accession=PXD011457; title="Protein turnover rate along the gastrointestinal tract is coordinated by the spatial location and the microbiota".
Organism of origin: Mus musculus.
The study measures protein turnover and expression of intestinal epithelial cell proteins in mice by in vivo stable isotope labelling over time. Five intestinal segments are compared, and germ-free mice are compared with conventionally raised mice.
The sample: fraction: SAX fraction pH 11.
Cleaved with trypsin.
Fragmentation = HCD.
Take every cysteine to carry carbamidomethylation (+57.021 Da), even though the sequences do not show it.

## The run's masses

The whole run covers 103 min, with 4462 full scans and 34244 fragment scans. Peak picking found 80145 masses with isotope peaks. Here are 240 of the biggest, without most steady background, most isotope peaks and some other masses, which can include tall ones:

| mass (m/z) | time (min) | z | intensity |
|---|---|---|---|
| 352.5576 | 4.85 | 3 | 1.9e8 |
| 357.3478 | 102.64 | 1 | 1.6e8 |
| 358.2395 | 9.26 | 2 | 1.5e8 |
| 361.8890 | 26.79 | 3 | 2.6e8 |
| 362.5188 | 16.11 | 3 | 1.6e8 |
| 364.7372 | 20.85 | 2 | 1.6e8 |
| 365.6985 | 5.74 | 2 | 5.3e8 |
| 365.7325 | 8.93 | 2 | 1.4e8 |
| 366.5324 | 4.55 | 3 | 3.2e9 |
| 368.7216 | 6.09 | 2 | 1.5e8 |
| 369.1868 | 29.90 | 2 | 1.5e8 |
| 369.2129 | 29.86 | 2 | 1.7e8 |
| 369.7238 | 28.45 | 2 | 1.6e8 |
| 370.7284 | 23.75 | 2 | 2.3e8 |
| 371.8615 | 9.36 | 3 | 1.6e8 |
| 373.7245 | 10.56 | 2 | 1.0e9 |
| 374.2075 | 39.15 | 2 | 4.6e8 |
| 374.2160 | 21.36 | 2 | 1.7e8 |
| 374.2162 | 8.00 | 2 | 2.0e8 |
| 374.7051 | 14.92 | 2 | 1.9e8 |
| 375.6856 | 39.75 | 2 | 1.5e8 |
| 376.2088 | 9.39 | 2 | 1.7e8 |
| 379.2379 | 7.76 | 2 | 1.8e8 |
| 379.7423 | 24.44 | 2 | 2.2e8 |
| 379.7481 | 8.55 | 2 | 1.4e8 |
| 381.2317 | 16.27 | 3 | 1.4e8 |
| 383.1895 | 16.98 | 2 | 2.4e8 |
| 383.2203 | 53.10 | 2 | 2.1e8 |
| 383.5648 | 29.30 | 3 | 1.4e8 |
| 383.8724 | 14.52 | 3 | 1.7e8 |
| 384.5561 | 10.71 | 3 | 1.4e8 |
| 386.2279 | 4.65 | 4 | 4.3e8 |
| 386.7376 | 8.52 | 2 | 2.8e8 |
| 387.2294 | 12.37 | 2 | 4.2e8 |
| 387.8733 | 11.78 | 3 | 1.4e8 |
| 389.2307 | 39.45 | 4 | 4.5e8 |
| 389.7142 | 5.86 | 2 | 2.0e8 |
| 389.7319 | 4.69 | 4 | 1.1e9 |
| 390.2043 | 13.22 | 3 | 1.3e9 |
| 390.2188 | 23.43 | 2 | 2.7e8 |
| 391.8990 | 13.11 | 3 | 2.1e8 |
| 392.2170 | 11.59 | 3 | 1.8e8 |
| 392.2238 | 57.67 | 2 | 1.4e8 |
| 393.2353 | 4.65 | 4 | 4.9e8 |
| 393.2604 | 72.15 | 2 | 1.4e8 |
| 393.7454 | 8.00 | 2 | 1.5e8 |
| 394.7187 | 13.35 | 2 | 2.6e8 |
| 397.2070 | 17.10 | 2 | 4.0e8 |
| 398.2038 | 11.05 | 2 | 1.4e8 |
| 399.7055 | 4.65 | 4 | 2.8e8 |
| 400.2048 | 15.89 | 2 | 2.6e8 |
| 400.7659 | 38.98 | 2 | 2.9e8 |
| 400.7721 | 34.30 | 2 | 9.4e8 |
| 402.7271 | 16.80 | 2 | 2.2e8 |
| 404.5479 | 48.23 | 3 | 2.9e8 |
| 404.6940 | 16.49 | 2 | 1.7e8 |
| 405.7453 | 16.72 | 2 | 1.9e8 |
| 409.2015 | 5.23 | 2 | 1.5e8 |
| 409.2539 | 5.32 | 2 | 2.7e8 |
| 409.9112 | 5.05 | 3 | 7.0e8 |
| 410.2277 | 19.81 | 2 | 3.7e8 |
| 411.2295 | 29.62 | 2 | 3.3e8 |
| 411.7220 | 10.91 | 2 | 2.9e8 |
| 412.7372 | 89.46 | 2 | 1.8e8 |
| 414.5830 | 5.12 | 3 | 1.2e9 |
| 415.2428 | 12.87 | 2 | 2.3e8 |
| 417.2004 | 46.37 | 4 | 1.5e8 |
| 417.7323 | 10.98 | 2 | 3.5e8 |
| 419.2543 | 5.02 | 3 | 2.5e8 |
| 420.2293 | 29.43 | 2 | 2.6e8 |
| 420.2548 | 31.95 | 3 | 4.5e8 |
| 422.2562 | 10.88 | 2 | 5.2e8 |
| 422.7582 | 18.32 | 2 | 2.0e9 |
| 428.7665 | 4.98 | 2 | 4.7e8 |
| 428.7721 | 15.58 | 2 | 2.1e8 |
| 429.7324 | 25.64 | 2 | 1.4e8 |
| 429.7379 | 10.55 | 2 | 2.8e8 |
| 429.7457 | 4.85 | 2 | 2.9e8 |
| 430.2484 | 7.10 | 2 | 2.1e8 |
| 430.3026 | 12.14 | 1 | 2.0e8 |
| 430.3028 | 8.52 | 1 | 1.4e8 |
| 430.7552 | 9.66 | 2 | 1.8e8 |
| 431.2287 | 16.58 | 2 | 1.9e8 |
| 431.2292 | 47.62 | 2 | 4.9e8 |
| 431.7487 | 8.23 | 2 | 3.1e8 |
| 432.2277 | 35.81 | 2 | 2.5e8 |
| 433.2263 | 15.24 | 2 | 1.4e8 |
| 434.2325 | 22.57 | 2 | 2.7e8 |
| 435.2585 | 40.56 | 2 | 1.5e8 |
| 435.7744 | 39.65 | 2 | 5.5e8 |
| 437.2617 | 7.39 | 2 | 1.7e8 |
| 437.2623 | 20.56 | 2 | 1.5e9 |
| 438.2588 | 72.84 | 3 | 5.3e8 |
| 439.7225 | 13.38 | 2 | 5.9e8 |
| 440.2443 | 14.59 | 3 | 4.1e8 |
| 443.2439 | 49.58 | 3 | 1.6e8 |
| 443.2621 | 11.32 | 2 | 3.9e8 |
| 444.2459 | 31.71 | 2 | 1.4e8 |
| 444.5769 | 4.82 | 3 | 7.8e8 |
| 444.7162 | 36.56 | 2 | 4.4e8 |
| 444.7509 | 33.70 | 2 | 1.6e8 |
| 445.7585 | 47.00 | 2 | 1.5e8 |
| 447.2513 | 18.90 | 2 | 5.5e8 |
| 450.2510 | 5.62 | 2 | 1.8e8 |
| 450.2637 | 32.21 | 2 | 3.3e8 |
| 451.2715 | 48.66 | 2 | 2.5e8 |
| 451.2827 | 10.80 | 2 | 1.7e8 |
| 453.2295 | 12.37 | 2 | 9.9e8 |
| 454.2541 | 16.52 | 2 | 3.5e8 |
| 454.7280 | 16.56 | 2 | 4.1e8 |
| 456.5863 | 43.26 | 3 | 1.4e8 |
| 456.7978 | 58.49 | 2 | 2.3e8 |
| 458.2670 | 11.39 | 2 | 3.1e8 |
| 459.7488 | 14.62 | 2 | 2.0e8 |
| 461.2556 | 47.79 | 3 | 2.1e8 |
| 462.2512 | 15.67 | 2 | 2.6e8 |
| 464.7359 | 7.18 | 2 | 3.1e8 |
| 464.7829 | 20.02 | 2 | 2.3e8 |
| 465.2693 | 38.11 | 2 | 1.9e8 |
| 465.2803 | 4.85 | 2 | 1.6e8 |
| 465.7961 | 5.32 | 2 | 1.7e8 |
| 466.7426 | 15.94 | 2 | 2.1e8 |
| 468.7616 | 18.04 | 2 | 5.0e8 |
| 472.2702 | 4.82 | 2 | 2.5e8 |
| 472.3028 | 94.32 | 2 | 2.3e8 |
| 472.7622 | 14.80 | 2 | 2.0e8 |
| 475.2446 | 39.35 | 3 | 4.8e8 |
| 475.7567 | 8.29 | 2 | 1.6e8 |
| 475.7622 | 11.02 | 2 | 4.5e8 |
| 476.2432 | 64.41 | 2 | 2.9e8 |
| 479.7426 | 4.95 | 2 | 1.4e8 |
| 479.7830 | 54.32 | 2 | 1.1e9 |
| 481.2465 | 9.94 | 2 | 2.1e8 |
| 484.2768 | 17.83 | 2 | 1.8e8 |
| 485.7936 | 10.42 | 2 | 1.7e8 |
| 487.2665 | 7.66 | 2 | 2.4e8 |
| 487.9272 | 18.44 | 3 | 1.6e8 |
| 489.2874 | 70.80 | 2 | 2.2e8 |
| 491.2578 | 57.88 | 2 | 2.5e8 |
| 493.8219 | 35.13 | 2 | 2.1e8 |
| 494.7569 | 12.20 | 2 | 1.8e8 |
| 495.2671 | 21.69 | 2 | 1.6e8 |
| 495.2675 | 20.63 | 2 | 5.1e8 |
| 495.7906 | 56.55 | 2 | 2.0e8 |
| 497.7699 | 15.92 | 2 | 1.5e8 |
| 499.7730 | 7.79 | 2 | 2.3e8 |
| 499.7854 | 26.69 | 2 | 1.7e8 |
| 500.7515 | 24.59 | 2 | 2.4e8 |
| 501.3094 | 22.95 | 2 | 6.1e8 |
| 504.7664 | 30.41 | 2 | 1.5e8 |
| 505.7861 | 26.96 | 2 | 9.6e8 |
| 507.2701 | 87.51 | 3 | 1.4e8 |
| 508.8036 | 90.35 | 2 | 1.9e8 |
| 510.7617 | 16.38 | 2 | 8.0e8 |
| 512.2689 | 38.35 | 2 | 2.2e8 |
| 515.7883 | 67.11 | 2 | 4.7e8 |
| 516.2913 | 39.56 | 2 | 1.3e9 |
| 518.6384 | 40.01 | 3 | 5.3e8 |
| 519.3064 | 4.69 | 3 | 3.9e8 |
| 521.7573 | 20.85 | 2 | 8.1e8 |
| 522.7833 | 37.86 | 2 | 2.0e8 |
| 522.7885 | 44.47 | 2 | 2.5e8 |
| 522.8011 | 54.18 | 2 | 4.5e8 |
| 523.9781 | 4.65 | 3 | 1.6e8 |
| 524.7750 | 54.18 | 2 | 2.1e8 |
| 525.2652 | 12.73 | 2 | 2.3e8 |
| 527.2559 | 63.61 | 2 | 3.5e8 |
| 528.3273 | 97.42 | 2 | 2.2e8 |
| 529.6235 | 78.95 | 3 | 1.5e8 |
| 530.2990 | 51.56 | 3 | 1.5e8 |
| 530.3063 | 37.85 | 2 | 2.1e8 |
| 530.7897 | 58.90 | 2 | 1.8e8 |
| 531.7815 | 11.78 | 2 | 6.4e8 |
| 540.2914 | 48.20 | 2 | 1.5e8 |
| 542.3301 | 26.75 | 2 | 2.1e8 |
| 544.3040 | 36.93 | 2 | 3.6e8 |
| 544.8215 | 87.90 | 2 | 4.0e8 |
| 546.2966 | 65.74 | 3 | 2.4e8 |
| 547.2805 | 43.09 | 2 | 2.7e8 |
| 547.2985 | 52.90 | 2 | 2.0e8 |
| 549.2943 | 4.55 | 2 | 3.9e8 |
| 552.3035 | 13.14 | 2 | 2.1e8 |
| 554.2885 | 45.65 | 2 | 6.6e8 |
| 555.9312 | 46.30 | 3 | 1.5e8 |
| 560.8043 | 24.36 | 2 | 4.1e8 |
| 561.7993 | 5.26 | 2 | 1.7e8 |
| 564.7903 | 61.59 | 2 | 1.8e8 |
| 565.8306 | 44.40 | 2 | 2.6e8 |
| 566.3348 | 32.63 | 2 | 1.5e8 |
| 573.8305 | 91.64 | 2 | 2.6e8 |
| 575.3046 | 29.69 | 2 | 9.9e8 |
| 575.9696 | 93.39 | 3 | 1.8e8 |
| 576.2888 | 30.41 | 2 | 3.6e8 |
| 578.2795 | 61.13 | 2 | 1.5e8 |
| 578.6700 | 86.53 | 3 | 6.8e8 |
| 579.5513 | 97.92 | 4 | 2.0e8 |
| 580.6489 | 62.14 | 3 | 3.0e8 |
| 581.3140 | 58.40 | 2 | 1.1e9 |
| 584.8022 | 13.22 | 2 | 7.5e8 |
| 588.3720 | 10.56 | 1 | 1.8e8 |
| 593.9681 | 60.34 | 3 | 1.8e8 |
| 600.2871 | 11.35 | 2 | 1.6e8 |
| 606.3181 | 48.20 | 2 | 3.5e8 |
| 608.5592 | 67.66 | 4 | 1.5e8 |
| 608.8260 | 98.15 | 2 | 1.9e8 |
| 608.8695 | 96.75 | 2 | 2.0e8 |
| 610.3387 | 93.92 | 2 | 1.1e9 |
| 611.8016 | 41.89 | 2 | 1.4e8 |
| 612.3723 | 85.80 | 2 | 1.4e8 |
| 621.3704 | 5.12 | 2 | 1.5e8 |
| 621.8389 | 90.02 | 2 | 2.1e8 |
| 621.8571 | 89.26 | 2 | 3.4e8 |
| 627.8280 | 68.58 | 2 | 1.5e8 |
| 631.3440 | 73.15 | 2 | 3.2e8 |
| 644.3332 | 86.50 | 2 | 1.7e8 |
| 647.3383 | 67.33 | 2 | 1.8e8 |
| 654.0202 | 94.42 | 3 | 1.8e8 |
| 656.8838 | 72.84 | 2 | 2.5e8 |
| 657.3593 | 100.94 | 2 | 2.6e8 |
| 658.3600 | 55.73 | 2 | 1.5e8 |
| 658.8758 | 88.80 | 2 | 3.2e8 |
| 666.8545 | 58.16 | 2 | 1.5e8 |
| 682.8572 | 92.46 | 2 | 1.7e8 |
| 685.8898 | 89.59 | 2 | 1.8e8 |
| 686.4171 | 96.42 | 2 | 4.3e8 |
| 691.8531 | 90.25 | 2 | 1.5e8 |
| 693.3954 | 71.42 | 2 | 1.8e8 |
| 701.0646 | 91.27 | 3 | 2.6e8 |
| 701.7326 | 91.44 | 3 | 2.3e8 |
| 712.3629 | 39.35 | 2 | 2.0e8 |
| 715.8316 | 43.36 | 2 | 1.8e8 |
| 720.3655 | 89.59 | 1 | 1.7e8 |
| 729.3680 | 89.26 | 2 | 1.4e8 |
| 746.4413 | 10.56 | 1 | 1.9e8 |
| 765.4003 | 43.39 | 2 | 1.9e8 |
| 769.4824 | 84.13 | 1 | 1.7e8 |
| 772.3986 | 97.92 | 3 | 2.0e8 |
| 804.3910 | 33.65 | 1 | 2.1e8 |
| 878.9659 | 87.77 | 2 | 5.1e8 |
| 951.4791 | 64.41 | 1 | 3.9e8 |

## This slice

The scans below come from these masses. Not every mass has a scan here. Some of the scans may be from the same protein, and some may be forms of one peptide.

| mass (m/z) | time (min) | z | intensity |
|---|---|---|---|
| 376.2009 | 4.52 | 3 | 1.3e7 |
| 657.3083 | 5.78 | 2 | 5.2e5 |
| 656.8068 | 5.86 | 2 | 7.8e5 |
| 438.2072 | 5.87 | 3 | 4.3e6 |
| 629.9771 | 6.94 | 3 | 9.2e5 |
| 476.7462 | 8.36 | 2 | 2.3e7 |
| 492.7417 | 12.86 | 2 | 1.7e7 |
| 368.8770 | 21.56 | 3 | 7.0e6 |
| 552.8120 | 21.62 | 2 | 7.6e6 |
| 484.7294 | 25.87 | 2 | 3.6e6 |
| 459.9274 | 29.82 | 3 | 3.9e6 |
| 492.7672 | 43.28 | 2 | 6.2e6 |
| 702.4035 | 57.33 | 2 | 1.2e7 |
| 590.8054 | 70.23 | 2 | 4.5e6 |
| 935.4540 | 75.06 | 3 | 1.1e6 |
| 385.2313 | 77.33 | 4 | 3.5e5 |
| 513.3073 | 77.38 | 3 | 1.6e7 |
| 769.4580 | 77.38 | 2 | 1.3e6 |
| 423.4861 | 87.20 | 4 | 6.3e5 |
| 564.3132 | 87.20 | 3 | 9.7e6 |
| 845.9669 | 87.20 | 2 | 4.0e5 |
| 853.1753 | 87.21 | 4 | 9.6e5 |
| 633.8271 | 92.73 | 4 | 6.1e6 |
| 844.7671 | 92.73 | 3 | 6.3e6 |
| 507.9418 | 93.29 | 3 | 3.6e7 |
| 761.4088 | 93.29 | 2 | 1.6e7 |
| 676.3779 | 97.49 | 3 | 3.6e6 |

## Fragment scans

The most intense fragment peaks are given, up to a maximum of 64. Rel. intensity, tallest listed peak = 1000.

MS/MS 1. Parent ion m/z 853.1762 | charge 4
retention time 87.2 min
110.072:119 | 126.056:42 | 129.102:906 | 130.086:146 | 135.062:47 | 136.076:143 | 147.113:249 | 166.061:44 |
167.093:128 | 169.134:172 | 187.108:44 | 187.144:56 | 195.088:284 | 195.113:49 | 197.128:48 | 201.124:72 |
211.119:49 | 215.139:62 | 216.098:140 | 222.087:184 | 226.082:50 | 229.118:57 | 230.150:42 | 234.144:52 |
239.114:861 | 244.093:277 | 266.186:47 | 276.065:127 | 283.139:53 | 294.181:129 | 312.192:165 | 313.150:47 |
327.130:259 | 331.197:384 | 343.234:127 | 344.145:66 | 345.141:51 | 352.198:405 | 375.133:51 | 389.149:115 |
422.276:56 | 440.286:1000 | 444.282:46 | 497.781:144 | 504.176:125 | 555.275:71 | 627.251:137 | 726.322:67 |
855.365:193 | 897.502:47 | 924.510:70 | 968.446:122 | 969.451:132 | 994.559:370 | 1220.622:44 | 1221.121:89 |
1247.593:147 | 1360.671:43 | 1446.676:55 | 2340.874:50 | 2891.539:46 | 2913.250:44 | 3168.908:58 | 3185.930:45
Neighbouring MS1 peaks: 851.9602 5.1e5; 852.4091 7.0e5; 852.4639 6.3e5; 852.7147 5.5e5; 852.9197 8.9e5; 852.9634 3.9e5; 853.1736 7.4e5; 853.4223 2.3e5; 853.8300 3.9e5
Candidate: THLCDVEIPGQGPMRESNYTKPGGTLEPPVK picked at isotope +2
How sure: fairly high, 90%
Close rivals: none found
Protein: Deaminated glutathione amidase (Nit1, Q8VDK1)
Peak annotations: 110.072: imm H, 129.102: y1-18, 130.086: y1-17, 136.076: imm Y, 147.113: y1, 169.134: int PV-28, 187.144: int TL-28, 195.113: int PP, 197.128: int PV, 201.124: int VE-28, 211.119: a2, 215.139: int TL, 216.098: int GGT, 229.118: int VE, 230.150: int TK, 239.114: b2, 276.065: int CD, 283.139: int PGQ, 294.181: int PPV, 313.150: int PGGT, 343.234: y3, 344.145: int DVE, 352.198: b3, 375.133: int CDV, 389.149: int LCD, 422.276: y4-18, 440.286: y4, 497.781: y10^2, 504.176: int CDVE, 555.275: int PGGTLE, 627.251: b5, 726.322: b6, 855.365: b7, 897.502: y9, 968.446: b8, 969.451: b8 iso1, 994.559: y10, 1220.622: y23^2, 1221.121: y23^2 iso1

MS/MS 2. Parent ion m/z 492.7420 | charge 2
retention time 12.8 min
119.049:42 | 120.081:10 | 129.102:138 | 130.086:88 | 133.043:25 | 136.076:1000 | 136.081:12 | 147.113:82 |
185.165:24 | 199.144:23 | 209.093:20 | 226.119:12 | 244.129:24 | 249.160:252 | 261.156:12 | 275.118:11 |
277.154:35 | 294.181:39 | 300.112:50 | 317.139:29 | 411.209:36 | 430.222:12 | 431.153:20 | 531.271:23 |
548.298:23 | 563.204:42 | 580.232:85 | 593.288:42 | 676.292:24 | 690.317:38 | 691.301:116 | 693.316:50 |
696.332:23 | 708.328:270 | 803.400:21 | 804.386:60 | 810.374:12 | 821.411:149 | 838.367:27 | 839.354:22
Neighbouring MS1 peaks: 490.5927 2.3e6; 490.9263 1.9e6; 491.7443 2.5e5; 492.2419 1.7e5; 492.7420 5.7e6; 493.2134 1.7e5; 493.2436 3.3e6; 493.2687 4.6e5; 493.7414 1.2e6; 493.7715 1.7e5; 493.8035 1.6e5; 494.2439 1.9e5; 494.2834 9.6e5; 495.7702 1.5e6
Candidate: YLCRMNK
How sure: high, 99%
Close rivals: none found
Protein: Polymeric immunoglobulin receptor (Pigr, O70570)
Peak annotations: 129.102: y1-18, 130.086: y1-17, 133.043: imm C(cam), 136.076: imm Y, 147.113: y1, 244.129: y2-17, 249.160: a2, 261.156: y2, 277.154: b2, 317.139: int CR, 411.209: y6^2, 430.222: int LCR, 531.271: y4-17, 548.298: y4, 593.288: b4, 691.301: y5-17, 708.328: y5, 804.386: y6-17, 810.374: a6, 821.411: y6, 838.367: b6

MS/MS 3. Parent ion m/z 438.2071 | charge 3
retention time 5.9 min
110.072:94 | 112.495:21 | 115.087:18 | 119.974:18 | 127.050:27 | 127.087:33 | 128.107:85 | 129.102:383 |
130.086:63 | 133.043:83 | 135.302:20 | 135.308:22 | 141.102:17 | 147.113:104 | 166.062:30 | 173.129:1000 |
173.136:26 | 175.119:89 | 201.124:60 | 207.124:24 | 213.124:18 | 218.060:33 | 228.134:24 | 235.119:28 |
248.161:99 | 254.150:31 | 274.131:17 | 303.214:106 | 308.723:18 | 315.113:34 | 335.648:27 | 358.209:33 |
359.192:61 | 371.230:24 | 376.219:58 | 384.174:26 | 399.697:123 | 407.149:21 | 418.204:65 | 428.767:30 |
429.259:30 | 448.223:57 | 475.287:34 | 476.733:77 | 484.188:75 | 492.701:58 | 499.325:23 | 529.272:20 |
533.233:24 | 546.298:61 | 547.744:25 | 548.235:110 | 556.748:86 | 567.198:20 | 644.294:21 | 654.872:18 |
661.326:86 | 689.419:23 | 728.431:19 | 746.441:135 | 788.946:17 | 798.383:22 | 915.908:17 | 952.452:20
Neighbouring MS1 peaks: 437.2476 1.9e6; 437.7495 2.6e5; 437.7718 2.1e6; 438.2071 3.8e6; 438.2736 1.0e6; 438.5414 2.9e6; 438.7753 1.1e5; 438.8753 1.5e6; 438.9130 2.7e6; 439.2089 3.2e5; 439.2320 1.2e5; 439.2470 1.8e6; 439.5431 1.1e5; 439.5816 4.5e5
Candidate: SICGPHDQDRK
How sure: high, 99%
Close rivals: none found
Protein: ATP-dependent translocase ABCB1 (Abcb1a, P21447)
Peak annotations: 110.072: imm H, 129.102: y1-18, 130.086: y1-17, 133.043: imm C(cam), 147.113: y1, 173.129: a2, 201.124: b2, 207.124: int PH-28, 218.060: int CG, 235.119: int PH, 303.214: y2, 315.113: int CGP, 399.697: y6^2, 448.223: y7^2, 476.733: y8^2, 529.272: y4-17, 546.298: y4, 547.744: y9-18^2, 548.235: y9-17^2, 556.748: y9^2, 644.294: y5-17, 661.326: y5, 798.383: y6, 952.452: y8

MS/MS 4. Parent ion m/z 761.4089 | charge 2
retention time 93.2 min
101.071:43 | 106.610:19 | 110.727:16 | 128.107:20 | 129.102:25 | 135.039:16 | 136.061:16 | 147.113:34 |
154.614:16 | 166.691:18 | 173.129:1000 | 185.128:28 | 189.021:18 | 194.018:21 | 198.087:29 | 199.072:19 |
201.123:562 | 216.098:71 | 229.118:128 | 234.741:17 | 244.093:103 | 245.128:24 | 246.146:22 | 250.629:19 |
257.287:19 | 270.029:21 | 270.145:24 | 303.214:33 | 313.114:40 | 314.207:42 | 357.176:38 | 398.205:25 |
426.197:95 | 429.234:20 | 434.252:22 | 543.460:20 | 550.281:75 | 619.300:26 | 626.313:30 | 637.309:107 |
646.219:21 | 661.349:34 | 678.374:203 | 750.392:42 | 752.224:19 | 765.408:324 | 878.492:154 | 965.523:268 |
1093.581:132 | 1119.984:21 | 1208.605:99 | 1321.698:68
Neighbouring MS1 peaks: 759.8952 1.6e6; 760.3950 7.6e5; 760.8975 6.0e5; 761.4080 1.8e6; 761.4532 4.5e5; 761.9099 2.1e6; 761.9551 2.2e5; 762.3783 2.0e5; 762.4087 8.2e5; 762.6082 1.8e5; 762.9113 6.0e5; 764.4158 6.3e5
Candidate: SILDQSISPFMRK
How sure: high, 99%
Close rivals: none found
Protein: Sulfotransferase 1C2 (Sult1c2, Q9D939)
Peak annotations: 101.071: imm Q, 129.102: y1-18, 147.113: y1, 173.129: a2, 198.087: int QS-18, 201.123: b2, 216.098: int QS, 229.118: int LD, 244.093: int DQ, 245.128: int PF, 303.214: y2, 314.207: b3, 357.176: int LDQ, 429.234: b4, 434.252: y3, 626.313: b6-18, 661.349: y11^2, 678.374: y5, 765.408: y6, 878.492: y7, 965.523: y8, 1093.581: y9, 1208.605: y10, 1321.698: y11

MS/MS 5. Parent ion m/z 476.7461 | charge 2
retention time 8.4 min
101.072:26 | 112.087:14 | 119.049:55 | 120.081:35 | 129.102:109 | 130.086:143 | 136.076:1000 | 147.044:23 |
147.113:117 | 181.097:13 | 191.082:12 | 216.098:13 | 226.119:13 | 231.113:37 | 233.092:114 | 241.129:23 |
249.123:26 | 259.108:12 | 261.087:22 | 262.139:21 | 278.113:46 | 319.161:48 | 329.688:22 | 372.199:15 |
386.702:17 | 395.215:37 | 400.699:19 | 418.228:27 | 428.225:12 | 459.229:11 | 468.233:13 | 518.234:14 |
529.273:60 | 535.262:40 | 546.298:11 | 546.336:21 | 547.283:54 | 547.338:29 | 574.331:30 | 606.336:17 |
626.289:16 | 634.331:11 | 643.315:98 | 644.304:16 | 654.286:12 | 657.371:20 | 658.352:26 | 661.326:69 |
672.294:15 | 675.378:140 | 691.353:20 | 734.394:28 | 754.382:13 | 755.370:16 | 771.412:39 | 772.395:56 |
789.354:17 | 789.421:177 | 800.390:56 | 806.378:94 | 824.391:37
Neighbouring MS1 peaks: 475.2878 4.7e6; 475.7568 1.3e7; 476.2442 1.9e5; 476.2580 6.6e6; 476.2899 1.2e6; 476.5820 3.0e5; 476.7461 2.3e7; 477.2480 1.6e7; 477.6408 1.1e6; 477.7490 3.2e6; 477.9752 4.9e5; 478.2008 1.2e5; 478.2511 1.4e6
Candidate: YNTRVGDK
How sure: high, 99%
Close rivals: none found
Protein: ATP-dependent translocase ABCB1 (Abcb1a, P21447) (or a close relative)
Peak annotations: 112.087: imm R-17, 129.102: y1-18, 130.086: y1-17, 136.076: imm Y, 147.113: y1, 216.098: int NT, 261.087: b2-17, 262.139: y2, 278.113: b2, 319.161: y3, 372.199: int NTR, 386.702: y7-17^2, 395.215: y7^2, 418.228: y4, 428.225: int RVGD, 468.233: precursor-17^2, 518.234: b4-17, 535.262: b4, 574.331: y5, 606.336: a5, 634.331: b5, 657.371: y6-18, 658.352: y6-17, 675.378: y6, 691.353: b6, 771.412: y7-18, 772.395: y7-17, 789.354: b7-17, 789.421: y7, 806.378: b7

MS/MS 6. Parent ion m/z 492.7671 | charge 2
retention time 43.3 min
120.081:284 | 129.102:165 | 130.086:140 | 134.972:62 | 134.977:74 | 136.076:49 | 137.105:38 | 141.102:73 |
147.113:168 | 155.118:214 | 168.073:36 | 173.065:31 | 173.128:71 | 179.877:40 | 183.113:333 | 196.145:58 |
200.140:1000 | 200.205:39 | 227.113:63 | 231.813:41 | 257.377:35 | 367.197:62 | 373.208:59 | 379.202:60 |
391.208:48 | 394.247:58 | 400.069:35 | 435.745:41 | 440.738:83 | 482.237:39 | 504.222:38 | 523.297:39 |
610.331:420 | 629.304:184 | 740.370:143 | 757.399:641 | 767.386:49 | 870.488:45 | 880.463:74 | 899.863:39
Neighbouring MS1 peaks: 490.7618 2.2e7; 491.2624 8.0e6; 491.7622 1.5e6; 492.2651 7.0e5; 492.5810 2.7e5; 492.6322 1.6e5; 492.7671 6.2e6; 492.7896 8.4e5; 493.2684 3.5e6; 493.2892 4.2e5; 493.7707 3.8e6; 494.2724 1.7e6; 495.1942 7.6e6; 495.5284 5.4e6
Candidate: NLFSRYGK
How sure: high, 99%
Close rivals: none found
Protein: Scaffold attachment factor B1 (Safb, D3YXK2)
Peak annotations: 120.081: imm F, 129.102: y1-18, 130.086: y1-17, 136.076: imm Y, 147.113: y1, 200.140: a2, 367.197: y3, 379.202: y6^2, 391.208: int FSR, 435.745: y7^2, 523.297: y4, 610.331: y5, 740.370: y6-17, 757.399: y6, 870.488: y7

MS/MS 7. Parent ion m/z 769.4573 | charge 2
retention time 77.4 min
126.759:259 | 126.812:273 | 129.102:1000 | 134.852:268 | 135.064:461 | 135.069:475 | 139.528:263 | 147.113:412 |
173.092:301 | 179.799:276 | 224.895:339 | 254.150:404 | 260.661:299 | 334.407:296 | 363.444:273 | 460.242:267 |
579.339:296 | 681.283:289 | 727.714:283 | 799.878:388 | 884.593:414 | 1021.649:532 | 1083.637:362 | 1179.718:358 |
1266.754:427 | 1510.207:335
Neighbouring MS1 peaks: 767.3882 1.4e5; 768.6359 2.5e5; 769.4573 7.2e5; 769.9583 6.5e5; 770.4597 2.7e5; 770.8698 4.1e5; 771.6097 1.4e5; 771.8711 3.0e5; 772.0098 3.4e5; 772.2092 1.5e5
Candidate: ATVSASHIIRIIEK
How sure: fairly high, 90%
Close rivals: none found
Protein: ATP-dependent translocase ABCB1 (Abcb1a, P21447)
Peak annotations: 129.102: y1-18, 147.113: y1, 173.092: b2, 254.150: b3-18, 884.593: y7, 1021.649: y8, 1179.718: y10, 1266.754: y11

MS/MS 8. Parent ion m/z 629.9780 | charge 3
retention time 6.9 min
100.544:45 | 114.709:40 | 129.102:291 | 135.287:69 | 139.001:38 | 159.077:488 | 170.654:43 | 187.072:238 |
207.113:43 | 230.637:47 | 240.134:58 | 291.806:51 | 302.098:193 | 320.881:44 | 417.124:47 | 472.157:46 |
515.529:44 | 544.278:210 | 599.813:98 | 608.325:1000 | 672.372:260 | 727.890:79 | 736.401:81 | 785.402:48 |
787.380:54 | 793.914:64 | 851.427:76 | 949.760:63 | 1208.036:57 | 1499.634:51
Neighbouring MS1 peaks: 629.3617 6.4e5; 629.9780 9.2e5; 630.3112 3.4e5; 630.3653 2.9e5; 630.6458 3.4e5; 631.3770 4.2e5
Candidate: DADDQKPGPSERSRTTK
How sure: fairly high, 90%
Close rivals: none found
Protein: Scaffold attachment factor B1 (Safb, D3YXK2)
Peak annotations: 129.102: y1-18, 159.077: a2, 187.072: b2, 302.098: b3, 417.124: b4, 599.813: y11-17^2, 608.325: y11^2, 672.372: y12^2, 727.890: y13-17^2, 736.401: y13^2, 785.402: y14-17^2, 793.914: y14^2, 851.427: y15^2

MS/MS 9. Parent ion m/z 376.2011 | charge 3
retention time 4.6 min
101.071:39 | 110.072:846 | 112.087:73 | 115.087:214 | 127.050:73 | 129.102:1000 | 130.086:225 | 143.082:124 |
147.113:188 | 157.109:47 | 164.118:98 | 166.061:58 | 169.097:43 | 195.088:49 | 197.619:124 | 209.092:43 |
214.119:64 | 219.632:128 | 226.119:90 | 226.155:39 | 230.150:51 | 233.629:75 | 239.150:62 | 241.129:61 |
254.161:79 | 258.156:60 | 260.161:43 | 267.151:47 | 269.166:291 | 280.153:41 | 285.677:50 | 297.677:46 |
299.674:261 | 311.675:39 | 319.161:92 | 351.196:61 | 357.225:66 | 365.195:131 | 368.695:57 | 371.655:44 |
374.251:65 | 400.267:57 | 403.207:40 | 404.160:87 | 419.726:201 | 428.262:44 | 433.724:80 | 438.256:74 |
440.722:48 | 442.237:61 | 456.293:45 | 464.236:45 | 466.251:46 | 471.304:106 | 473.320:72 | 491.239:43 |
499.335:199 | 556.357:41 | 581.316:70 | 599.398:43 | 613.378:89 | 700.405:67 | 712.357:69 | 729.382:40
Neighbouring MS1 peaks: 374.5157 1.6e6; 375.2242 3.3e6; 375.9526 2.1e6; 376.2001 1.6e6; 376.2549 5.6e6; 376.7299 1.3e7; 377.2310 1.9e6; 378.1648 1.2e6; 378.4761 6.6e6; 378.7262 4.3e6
Candidate: RRGVEMHNK
How sure: high, 98%
Close rivals: none found
Protein: Hexokinase-2 (Hk2, O08528)
Peak annotations: 110.072: imm H, 112.087: imm R-17, 129.102: y1-18, 130.086: y1-17, 147.113: y1, 157.109: b2^2, 299.674: b5^2, 365.195: b6^2, 433.724: b7^2, 442.237: int RGVE, 581.316: b5-17, 712.357: b6-17, 729.382: b6

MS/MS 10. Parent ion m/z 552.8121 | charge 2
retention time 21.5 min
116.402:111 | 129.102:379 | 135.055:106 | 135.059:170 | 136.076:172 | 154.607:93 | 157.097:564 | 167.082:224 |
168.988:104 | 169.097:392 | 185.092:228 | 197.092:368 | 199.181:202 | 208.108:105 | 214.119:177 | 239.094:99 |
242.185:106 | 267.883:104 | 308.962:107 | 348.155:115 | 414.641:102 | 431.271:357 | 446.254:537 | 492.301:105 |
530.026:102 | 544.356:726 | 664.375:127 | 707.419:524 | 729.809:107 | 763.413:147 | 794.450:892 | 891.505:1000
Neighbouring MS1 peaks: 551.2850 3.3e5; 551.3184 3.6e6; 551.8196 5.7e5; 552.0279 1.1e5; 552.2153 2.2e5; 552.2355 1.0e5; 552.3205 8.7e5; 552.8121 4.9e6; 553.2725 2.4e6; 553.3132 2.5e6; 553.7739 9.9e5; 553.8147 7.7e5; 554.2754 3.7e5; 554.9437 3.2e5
Candidate: VNPSYIGRAK
How sure: high, 99%
Close rivals: none found
Protein: Polymeric immunoglobulin receptor (Pigr, O70570)
Peak annotations: 129.102: y1-18, 136.076: imm Y, 157.097: int PS-28, 167.082: int PS-18, 185.092: int PS, 197.092: b2-17, 214.119: b2, 348.155: int PSY, 431.271: y4, 446.254: y8^2, 544.356: y5, 707.419: y6, 794.450: y7, 891.505: y8

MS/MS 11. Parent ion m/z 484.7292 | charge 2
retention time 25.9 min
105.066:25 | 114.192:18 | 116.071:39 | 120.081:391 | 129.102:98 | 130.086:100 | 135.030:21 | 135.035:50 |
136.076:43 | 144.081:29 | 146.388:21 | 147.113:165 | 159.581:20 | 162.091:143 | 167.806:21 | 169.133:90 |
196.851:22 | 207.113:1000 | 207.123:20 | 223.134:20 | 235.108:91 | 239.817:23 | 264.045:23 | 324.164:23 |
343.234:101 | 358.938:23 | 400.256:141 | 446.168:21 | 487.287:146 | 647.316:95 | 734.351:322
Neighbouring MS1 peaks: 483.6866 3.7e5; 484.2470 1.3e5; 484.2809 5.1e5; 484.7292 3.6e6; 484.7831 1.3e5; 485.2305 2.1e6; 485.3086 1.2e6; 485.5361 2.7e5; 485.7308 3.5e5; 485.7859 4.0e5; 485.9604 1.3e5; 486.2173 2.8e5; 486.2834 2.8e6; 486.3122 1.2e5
Candidate: SFSCSGPVK
How sure: high, 99%
Close rivals: none found
Protein: Transmembrane protein 87B (Tmem87b, Q8BKU8)
Peak annotations: 120.081: imm F, 129.102: y1-18, 130.086: y1-17, 147.113: y1, 207.113: a2, 235.108: b2, 324.164: y6^2, 343.234: y3, 400.256: y4, 487.287: y5, 647.316: y6, 734.351: y7

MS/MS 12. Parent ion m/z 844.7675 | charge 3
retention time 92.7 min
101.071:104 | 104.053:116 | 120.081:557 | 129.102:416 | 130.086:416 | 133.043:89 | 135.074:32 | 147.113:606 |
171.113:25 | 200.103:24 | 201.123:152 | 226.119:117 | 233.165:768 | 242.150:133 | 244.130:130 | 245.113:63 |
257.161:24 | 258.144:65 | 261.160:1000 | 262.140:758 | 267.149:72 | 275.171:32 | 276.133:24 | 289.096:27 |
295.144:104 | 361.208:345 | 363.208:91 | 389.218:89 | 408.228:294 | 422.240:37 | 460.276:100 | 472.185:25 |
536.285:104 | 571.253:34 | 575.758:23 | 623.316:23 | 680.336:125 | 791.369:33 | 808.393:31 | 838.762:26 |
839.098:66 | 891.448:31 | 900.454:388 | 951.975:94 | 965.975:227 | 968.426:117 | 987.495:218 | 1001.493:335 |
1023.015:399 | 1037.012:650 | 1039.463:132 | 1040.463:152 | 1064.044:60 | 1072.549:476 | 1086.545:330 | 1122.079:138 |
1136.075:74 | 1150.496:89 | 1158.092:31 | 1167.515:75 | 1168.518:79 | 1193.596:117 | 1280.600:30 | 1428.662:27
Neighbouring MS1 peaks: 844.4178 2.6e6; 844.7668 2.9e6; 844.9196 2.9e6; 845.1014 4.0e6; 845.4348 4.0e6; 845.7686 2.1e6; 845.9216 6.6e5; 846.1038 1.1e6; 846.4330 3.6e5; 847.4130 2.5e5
Candidate: EVCTVVARRAAQLCGAGMAAVVDK
How sure: fairly high, 90%
Close rivals: none found
Protein: Hexokinase-2 (Hk2, O08528)
Peak annotations: 101.071: imm Q, 104.053: imm M, 129.102: y1-18, 130.086: y1-17, 133.043: imm C(cam), 147.113: y1, 171.113: int VA, 200.103: int AQ, 201.123: a2, 242.150: int QL, 244.130: y2-18, 245.113: y2-17, 262.140: y2, 289.096: int CGA, 361.208: y3, 460.276: y4, 472.185: b4-18, 536.285: b9^2, 571.253: b5-18, 838.762: precursor-18^3, 839.098: precursor-17^3, 891.448: b17-18^2, 900.454: b17^2, 965.975: b18^2, 1001.493: b19^2, 1037.012: b20^2, 1086.545: b21^2, 1136.075: b22^2, 1193.596: b23^2

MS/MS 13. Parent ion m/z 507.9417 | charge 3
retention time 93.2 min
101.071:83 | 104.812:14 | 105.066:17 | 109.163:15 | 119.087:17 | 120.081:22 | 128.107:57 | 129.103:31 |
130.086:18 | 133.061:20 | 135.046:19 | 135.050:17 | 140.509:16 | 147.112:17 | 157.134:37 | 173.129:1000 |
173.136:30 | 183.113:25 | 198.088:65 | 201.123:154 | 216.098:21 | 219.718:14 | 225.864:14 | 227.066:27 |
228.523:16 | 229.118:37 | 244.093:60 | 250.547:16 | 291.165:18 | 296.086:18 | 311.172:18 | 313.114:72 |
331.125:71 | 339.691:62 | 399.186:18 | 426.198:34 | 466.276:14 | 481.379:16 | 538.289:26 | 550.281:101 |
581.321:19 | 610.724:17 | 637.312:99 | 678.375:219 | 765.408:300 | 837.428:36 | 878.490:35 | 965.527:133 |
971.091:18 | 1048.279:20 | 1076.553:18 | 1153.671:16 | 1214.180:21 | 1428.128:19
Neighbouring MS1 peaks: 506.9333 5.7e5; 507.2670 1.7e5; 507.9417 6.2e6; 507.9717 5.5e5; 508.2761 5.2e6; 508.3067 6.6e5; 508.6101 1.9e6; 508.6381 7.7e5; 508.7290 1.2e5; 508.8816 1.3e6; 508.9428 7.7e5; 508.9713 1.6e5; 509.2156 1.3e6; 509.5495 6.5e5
Same neutral mass as scan 4, at another charge and at about the same time. Recurring here: that scan's b2, y1, y5, y6, y7 and y8.
Candidate: SILDQSISPFMRK
How sure: high, 99%
Close rivals: none found
Protein: Sulfotransferase 1C2 (Sult1c2, Q9D939)
Peak annotations: 101.071: imm Q, 120.081: imm F, 129.103: y1-18, 130.086: y1-17, 147.112: y1, 173.129: a2, 183.113: b2-18, 198.088: int QS-18, 201.123: b2, 216.098: int QS, 229.118: int LD, 244.093: int DQ, 291.165: y4^2, 313.114: int DQS-18, 331.125: int DQS, 339.691: y5^2, 538.289: y9-18^2, 581.321: y4, 678.375: y5, 765.408: y6, 878.490: y7, 965.527: y8, 1076.553: y9-17

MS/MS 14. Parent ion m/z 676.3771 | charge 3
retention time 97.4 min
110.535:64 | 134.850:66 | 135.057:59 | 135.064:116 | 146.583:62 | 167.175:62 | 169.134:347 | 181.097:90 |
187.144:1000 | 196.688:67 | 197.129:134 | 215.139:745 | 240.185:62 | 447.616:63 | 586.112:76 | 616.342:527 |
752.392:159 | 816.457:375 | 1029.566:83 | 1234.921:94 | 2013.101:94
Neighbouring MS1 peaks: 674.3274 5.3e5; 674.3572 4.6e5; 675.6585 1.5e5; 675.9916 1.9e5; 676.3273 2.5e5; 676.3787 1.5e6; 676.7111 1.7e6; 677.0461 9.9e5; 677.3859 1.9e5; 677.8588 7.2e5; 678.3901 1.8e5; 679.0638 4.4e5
Candidate: TLLPVPTFENVSIPERSK
How sure: fairly high, 90%
Close rivals: none found
Protein: Large ribosomal subunit protein uL16m (Mrpl16, Q99N93)
Peak annotations: 187.144: a2, 197.129: b2-18, 215.139: b2, 616.342: y5, 752.392: y13^2, 816.457: y7, 1029.566: y9

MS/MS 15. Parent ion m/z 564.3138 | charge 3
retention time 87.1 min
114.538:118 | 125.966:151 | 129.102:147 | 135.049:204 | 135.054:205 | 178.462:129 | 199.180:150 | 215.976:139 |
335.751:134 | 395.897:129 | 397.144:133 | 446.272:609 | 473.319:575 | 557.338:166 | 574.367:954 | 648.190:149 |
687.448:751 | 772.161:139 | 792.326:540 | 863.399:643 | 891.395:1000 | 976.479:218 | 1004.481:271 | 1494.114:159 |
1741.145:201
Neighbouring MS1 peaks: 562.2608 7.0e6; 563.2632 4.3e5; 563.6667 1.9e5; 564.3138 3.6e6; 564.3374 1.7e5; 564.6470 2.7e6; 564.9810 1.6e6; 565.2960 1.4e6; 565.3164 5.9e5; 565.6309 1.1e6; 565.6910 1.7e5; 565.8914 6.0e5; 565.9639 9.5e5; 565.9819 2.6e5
Candidate: DDNGRFSVLITGLRK
How sure: fairly high, 90%
Close rivals: none found
Protein: Polymeric immunoglobulin receptor (Pigr, O70570)
Peak annotations: 129.102: y1-18, 473.319: y4, 557.338: y5-17, 574.367: y5, 687.448: y6, 792.326: b7, 863.399: a8, 891.395: b8, 976.479: a9, 1004.481: b9

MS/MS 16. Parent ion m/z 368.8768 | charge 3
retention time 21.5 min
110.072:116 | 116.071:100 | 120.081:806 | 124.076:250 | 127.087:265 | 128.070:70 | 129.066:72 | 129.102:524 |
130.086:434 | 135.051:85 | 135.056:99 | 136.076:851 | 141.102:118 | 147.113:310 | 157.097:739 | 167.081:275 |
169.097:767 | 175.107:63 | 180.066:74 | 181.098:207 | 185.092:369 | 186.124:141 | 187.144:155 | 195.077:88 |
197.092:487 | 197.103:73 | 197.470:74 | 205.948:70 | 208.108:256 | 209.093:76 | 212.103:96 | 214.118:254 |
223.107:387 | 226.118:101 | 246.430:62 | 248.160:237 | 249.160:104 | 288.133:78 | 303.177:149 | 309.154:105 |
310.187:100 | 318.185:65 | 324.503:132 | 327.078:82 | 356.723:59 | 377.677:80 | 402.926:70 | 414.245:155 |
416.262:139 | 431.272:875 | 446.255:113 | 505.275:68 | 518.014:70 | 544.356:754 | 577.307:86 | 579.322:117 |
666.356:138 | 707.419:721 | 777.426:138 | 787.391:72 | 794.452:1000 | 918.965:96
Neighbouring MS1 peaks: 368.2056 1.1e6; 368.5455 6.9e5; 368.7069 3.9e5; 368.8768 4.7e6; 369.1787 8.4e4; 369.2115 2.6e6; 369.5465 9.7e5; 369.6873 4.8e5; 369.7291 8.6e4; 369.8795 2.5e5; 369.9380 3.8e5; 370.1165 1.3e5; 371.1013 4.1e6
The same neutral mass as scan 10, at another charge and at about the same time. The peaks in common include that scan's b2, y4, y5, y6, y7 and y8^2.
Candidate: VNPSYIGRAK
How sure: high, 99%
Close rivals: none found
Protein: Polymeric immunoglobulin receptor (Pigr, O70570)
Peak annotations: 129.102: y1-18, 130.086: y1-17, 136.076: imm Y, 147.113: y1, 157.097: int PS-28, 167.081: int PS-18, 185.092: int PS, 186.124: a2, 197.092: b2-17, 212.103: int NP, 214.118: b2, 414.245: y4-17, 431.272: y4, 446.255: y8^2, 544.356: y5, 707.419: y6, 777.426: y7-17, 794.452: y7

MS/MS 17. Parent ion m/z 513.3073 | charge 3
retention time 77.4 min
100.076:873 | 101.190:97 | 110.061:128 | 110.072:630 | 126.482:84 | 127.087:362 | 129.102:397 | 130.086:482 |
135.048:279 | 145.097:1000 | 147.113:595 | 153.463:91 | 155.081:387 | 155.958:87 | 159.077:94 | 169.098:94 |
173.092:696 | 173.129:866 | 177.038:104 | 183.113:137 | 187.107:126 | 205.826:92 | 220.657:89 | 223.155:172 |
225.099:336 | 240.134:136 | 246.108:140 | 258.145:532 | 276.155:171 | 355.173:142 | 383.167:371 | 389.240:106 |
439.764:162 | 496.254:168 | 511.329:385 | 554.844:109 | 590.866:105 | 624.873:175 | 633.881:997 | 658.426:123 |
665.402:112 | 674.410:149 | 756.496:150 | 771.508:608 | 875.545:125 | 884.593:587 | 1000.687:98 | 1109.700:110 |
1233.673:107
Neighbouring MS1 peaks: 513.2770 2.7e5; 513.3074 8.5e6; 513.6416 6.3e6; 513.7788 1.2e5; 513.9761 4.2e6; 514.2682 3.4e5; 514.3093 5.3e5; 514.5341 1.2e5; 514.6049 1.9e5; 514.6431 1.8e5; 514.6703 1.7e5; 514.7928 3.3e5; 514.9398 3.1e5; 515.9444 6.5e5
The same neutral mass as scan 7, in a different charge state and at about the same time. Recurring here: that scan's b2, y1 and y7.
Candidate: ATVSASHIIRIIEK
How sure: high, 99%
Close rivals: none found
Protein: ATP-dependent translocase ABCB1 (Abcb1a, P21447)
Peak annotations: 110.072: imm H, 129.102: y1-18, 130.086: y1-17, 145.097: a2, 147.113: y1, 155.081: b2-18, 159.077: int SA, 169.098: int VS-18, 173.092: b2, 187.107: int VS, 225.099: int SH, 246.108: int SAS, 258.145: y2-18, 276.155: y2, 383.167: int SASH, 389.240: y3, 511.329: y8^2, 554.844: y9^2, 624.873: y11-18^2, 633.881: y11^2, 658.426: y5, 674.410: y12-18^2, 771.508: y6, 884.593: y7

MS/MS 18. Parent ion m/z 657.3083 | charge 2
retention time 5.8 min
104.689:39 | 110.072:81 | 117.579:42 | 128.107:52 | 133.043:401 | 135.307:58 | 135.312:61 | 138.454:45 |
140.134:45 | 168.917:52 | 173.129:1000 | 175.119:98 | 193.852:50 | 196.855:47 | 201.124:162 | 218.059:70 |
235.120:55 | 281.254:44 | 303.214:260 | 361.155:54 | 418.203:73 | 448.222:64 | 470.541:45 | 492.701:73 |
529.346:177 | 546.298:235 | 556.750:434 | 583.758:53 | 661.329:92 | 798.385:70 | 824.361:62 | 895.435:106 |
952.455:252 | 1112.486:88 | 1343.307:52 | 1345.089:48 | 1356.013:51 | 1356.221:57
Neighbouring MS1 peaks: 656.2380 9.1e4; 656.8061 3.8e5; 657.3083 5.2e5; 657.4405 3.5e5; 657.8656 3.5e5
Candidate: SICGPHDQDRK picked at isotope +1
How sure: high, 99%
Close rivals: none found
Protein: ATP-dependent translocase ABCB1 (Abcb1a, P21447)
Peak annotations: 110.072: imm H, 133.043: imm C(cam), 173.129: a2, 201.124: b2, 218.059: int CG, 235.120: int PH, 303.214: y2, 361.155: b3, 448.222: y7^2, 546.298: y4, 556.750: y9^2, 583.758: b10^2, 661.329: y5, 798.385: y6, 895.435: y7, 952.455: y8, 1112.486: y9

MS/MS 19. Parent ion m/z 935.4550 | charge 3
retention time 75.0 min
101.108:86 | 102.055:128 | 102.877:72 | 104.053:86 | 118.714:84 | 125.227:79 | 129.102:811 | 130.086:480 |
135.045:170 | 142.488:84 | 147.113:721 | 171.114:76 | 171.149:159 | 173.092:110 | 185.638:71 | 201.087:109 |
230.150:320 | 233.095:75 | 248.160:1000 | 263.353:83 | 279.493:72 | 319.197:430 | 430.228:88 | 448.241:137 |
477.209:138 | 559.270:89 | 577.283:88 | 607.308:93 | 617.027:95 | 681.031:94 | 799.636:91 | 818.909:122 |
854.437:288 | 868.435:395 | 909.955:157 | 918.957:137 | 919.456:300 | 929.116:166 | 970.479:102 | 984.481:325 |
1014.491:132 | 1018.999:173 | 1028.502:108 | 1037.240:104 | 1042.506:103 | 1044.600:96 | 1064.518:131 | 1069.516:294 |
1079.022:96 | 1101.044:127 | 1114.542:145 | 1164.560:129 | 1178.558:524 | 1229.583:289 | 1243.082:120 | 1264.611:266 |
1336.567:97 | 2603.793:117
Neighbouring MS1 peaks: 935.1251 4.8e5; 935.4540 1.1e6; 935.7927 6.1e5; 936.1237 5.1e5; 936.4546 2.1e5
Candidate: VVTNARSPGARCYGFVTMSTAEEATK picked at isotope +1
How sure: fairly high, 90%
Close rivals: none found
Protein: Scaffold attachment factor B1 (Safb, D3YXK2)
Peak annotations: 101.108: imm K, 102.055: imm E, 104.053: imm M, 129.102: y1-18, 130.086: y1-17, 147.113: y1, 171.149: a2, 173.092: int TA, 201.087: int AE, 230.150: y2-18, 233.095: int TM, 248.160: y2, 319.197: y3, 430.228: y4-18, 448.241: y4, 559.270: y5-18, 577.283: y5, 818.909: b15^2, 868.435: b16^2, 909.955: b17-18^2, 918.957: b17^2, 919.456: b17^2 iso1, 929.116: precursor-18^3, 984.481: b18^2, 1018.999: b19-18^2, 1069.516: b20-18^2, 1178.558: b22^2, 1243.082: b23^2

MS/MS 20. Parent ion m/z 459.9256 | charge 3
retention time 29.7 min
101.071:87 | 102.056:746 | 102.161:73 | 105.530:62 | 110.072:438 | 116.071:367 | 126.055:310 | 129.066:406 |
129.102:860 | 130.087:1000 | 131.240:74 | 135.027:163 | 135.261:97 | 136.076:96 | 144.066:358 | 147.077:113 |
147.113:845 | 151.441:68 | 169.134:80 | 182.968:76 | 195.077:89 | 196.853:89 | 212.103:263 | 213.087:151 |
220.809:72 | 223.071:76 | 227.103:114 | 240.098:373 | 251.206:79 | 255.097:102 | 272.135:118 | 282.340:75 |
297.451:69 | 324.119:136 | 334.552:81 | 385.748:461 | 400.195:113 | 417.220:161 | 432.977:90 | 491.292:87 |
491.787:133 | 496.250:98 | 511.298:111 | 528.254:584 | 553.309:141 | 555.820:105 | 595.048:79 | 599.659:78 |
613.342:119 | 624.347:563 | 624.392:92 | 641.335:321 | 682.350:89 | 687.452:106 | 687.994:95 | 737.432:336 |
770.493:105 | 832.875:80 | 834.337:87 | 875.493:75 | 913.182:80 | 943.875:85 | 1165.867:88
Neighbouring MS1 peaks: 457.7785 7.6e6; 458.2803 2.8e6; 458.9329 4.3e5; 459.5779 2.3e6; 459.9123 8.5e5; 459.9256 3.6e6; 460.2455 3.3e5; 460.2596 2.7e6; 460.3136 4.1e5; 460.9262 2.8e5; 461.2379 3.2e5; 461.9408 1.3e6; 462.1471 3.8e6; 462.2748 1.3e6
Candidate: DRQQLLAYRSK
How sure: high, 99%
Close rivals: none found
Protein: Spermatogenesis-defective protein 39 homolog (Vipas39, Q8BGQ1)
Peak annotations: 101.071: imm Q, 129.102: y1-18, 130.087: y1-17, 136.076: imm Y, 147.113: y1, 272.135: b2, 400.195: b3, 528.254: b4, 553.309: y4, 613.342: a5, 624.347: y5, 641.335: b5, 737.432: y6

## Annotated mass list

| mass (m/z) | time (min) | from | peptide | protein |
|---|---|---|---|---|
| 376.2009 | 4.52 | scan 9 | RRGVEMHNK | Hk2 |
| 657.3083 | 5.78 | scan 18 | SICGPHDQDRK picked at isotope +1 | Abcb1a |
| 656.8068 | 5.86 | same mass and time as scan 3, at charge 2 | SICGPHDQDRK | Abcb1a |
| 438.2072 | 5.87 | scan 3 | SICGPHDQDRK | Abcb1a |
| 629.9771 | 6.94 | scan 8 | DADDQKPGPSERSRTTK | Safb |
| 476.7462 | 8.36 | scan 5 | YNTRVGDK | Abcb1a (or a close relative) |
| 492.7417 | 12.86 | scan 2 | YLCRMNK | Pigr |
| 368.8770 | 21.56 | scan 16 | VNPSYIGRAK | Pigr |
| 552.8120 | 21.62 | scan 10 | VNPSYIGRAK | Pigr |
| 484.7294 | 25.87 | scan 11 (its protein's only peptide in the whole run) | SFSCSGPVK | Tmem87b (rests on one peptide) |
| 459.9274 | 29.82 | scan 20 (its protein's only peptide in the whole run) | DRQQLLAYRSK | Vipas39 (rests on one peptide) |
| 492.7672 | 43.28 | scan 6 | NLFSRYGK | Safb |
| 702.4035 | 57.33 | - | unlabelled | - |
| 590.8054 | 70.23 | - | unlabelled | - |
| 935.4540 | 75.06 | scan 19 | VVTNARSPGARCYGFVTMSTAEEATK picked at isotope +1 | Safb |
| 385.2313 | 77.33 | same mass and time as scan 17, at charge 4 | ATVSASHIIRIIEK | Abcb1a |
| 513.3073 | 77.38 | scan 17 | ATVSASHIIRIIEK | Abcb1a |
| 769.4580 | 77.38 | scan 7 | ATVSASHIIRIIEK | Abcb1a |
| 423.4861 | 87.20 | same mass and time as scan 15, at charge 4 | DDNGRFSVLITGLRK | Pigr |
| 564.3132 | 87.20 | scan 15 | DDNGRFSVLITGLRK | Pigr |
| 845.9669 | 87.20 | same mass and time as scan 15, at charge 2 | DDNGRFSVLITGLRK | Pigr |
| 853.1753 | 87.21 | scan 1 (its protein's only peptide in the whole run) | THLCDVEIPGQGPMRESNYTKPGGTLEPPVK picked at isotope +2 | Nit1 (rests on one peptide) |
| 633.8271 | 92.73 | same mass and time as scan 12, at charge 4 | EVCTVVARRAAQLCGAGMAAVVDK | Hk2 |
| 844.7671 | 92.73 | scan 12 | EVCTVVARRAAQLCGAGMAAVVDK | Hk2 |
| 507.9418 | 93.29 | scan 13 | SILDQSISPFMRK | Sult1c2 |
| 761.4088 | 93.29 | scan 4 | SILDQSISPFMRK | Sult1c2 |
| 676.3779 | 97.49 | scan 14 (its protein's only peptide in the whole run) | TLLPVPTFENVSIPERSK | Mrpl16 (rests on one peptide) |

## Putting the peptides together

- Scans 2, 10, 15 and 16: 3 peptides of Polymeric immunoglobulin receptor (Pigr, O70570). These scans cover residues 183-192, 269-275 and 302-316 of its 771 residues.
- Scans 3, 5, 7, 17 and 18: 3 peptides of ATP-dependent translocase ABCB1 (Abcb1a, P21447). These scans cover residues 667-677, 997-1010 and 1161-1168 of its 1276 residues. 1 of the peptides could also come from a close relative.
- Scans 6, 8 and 19: 3 peptides of Scaffold attachment factor B1 (Safb, D3YXK2). These scans cover residues 446-453, 459-484 and 560-576 of its 937 residues.
- Scans 9 and 12: 2 peptides of Hexokinase-2 (Hk2, O08528). These scans cover residues 550-558 and 821-844 of its 917 residues.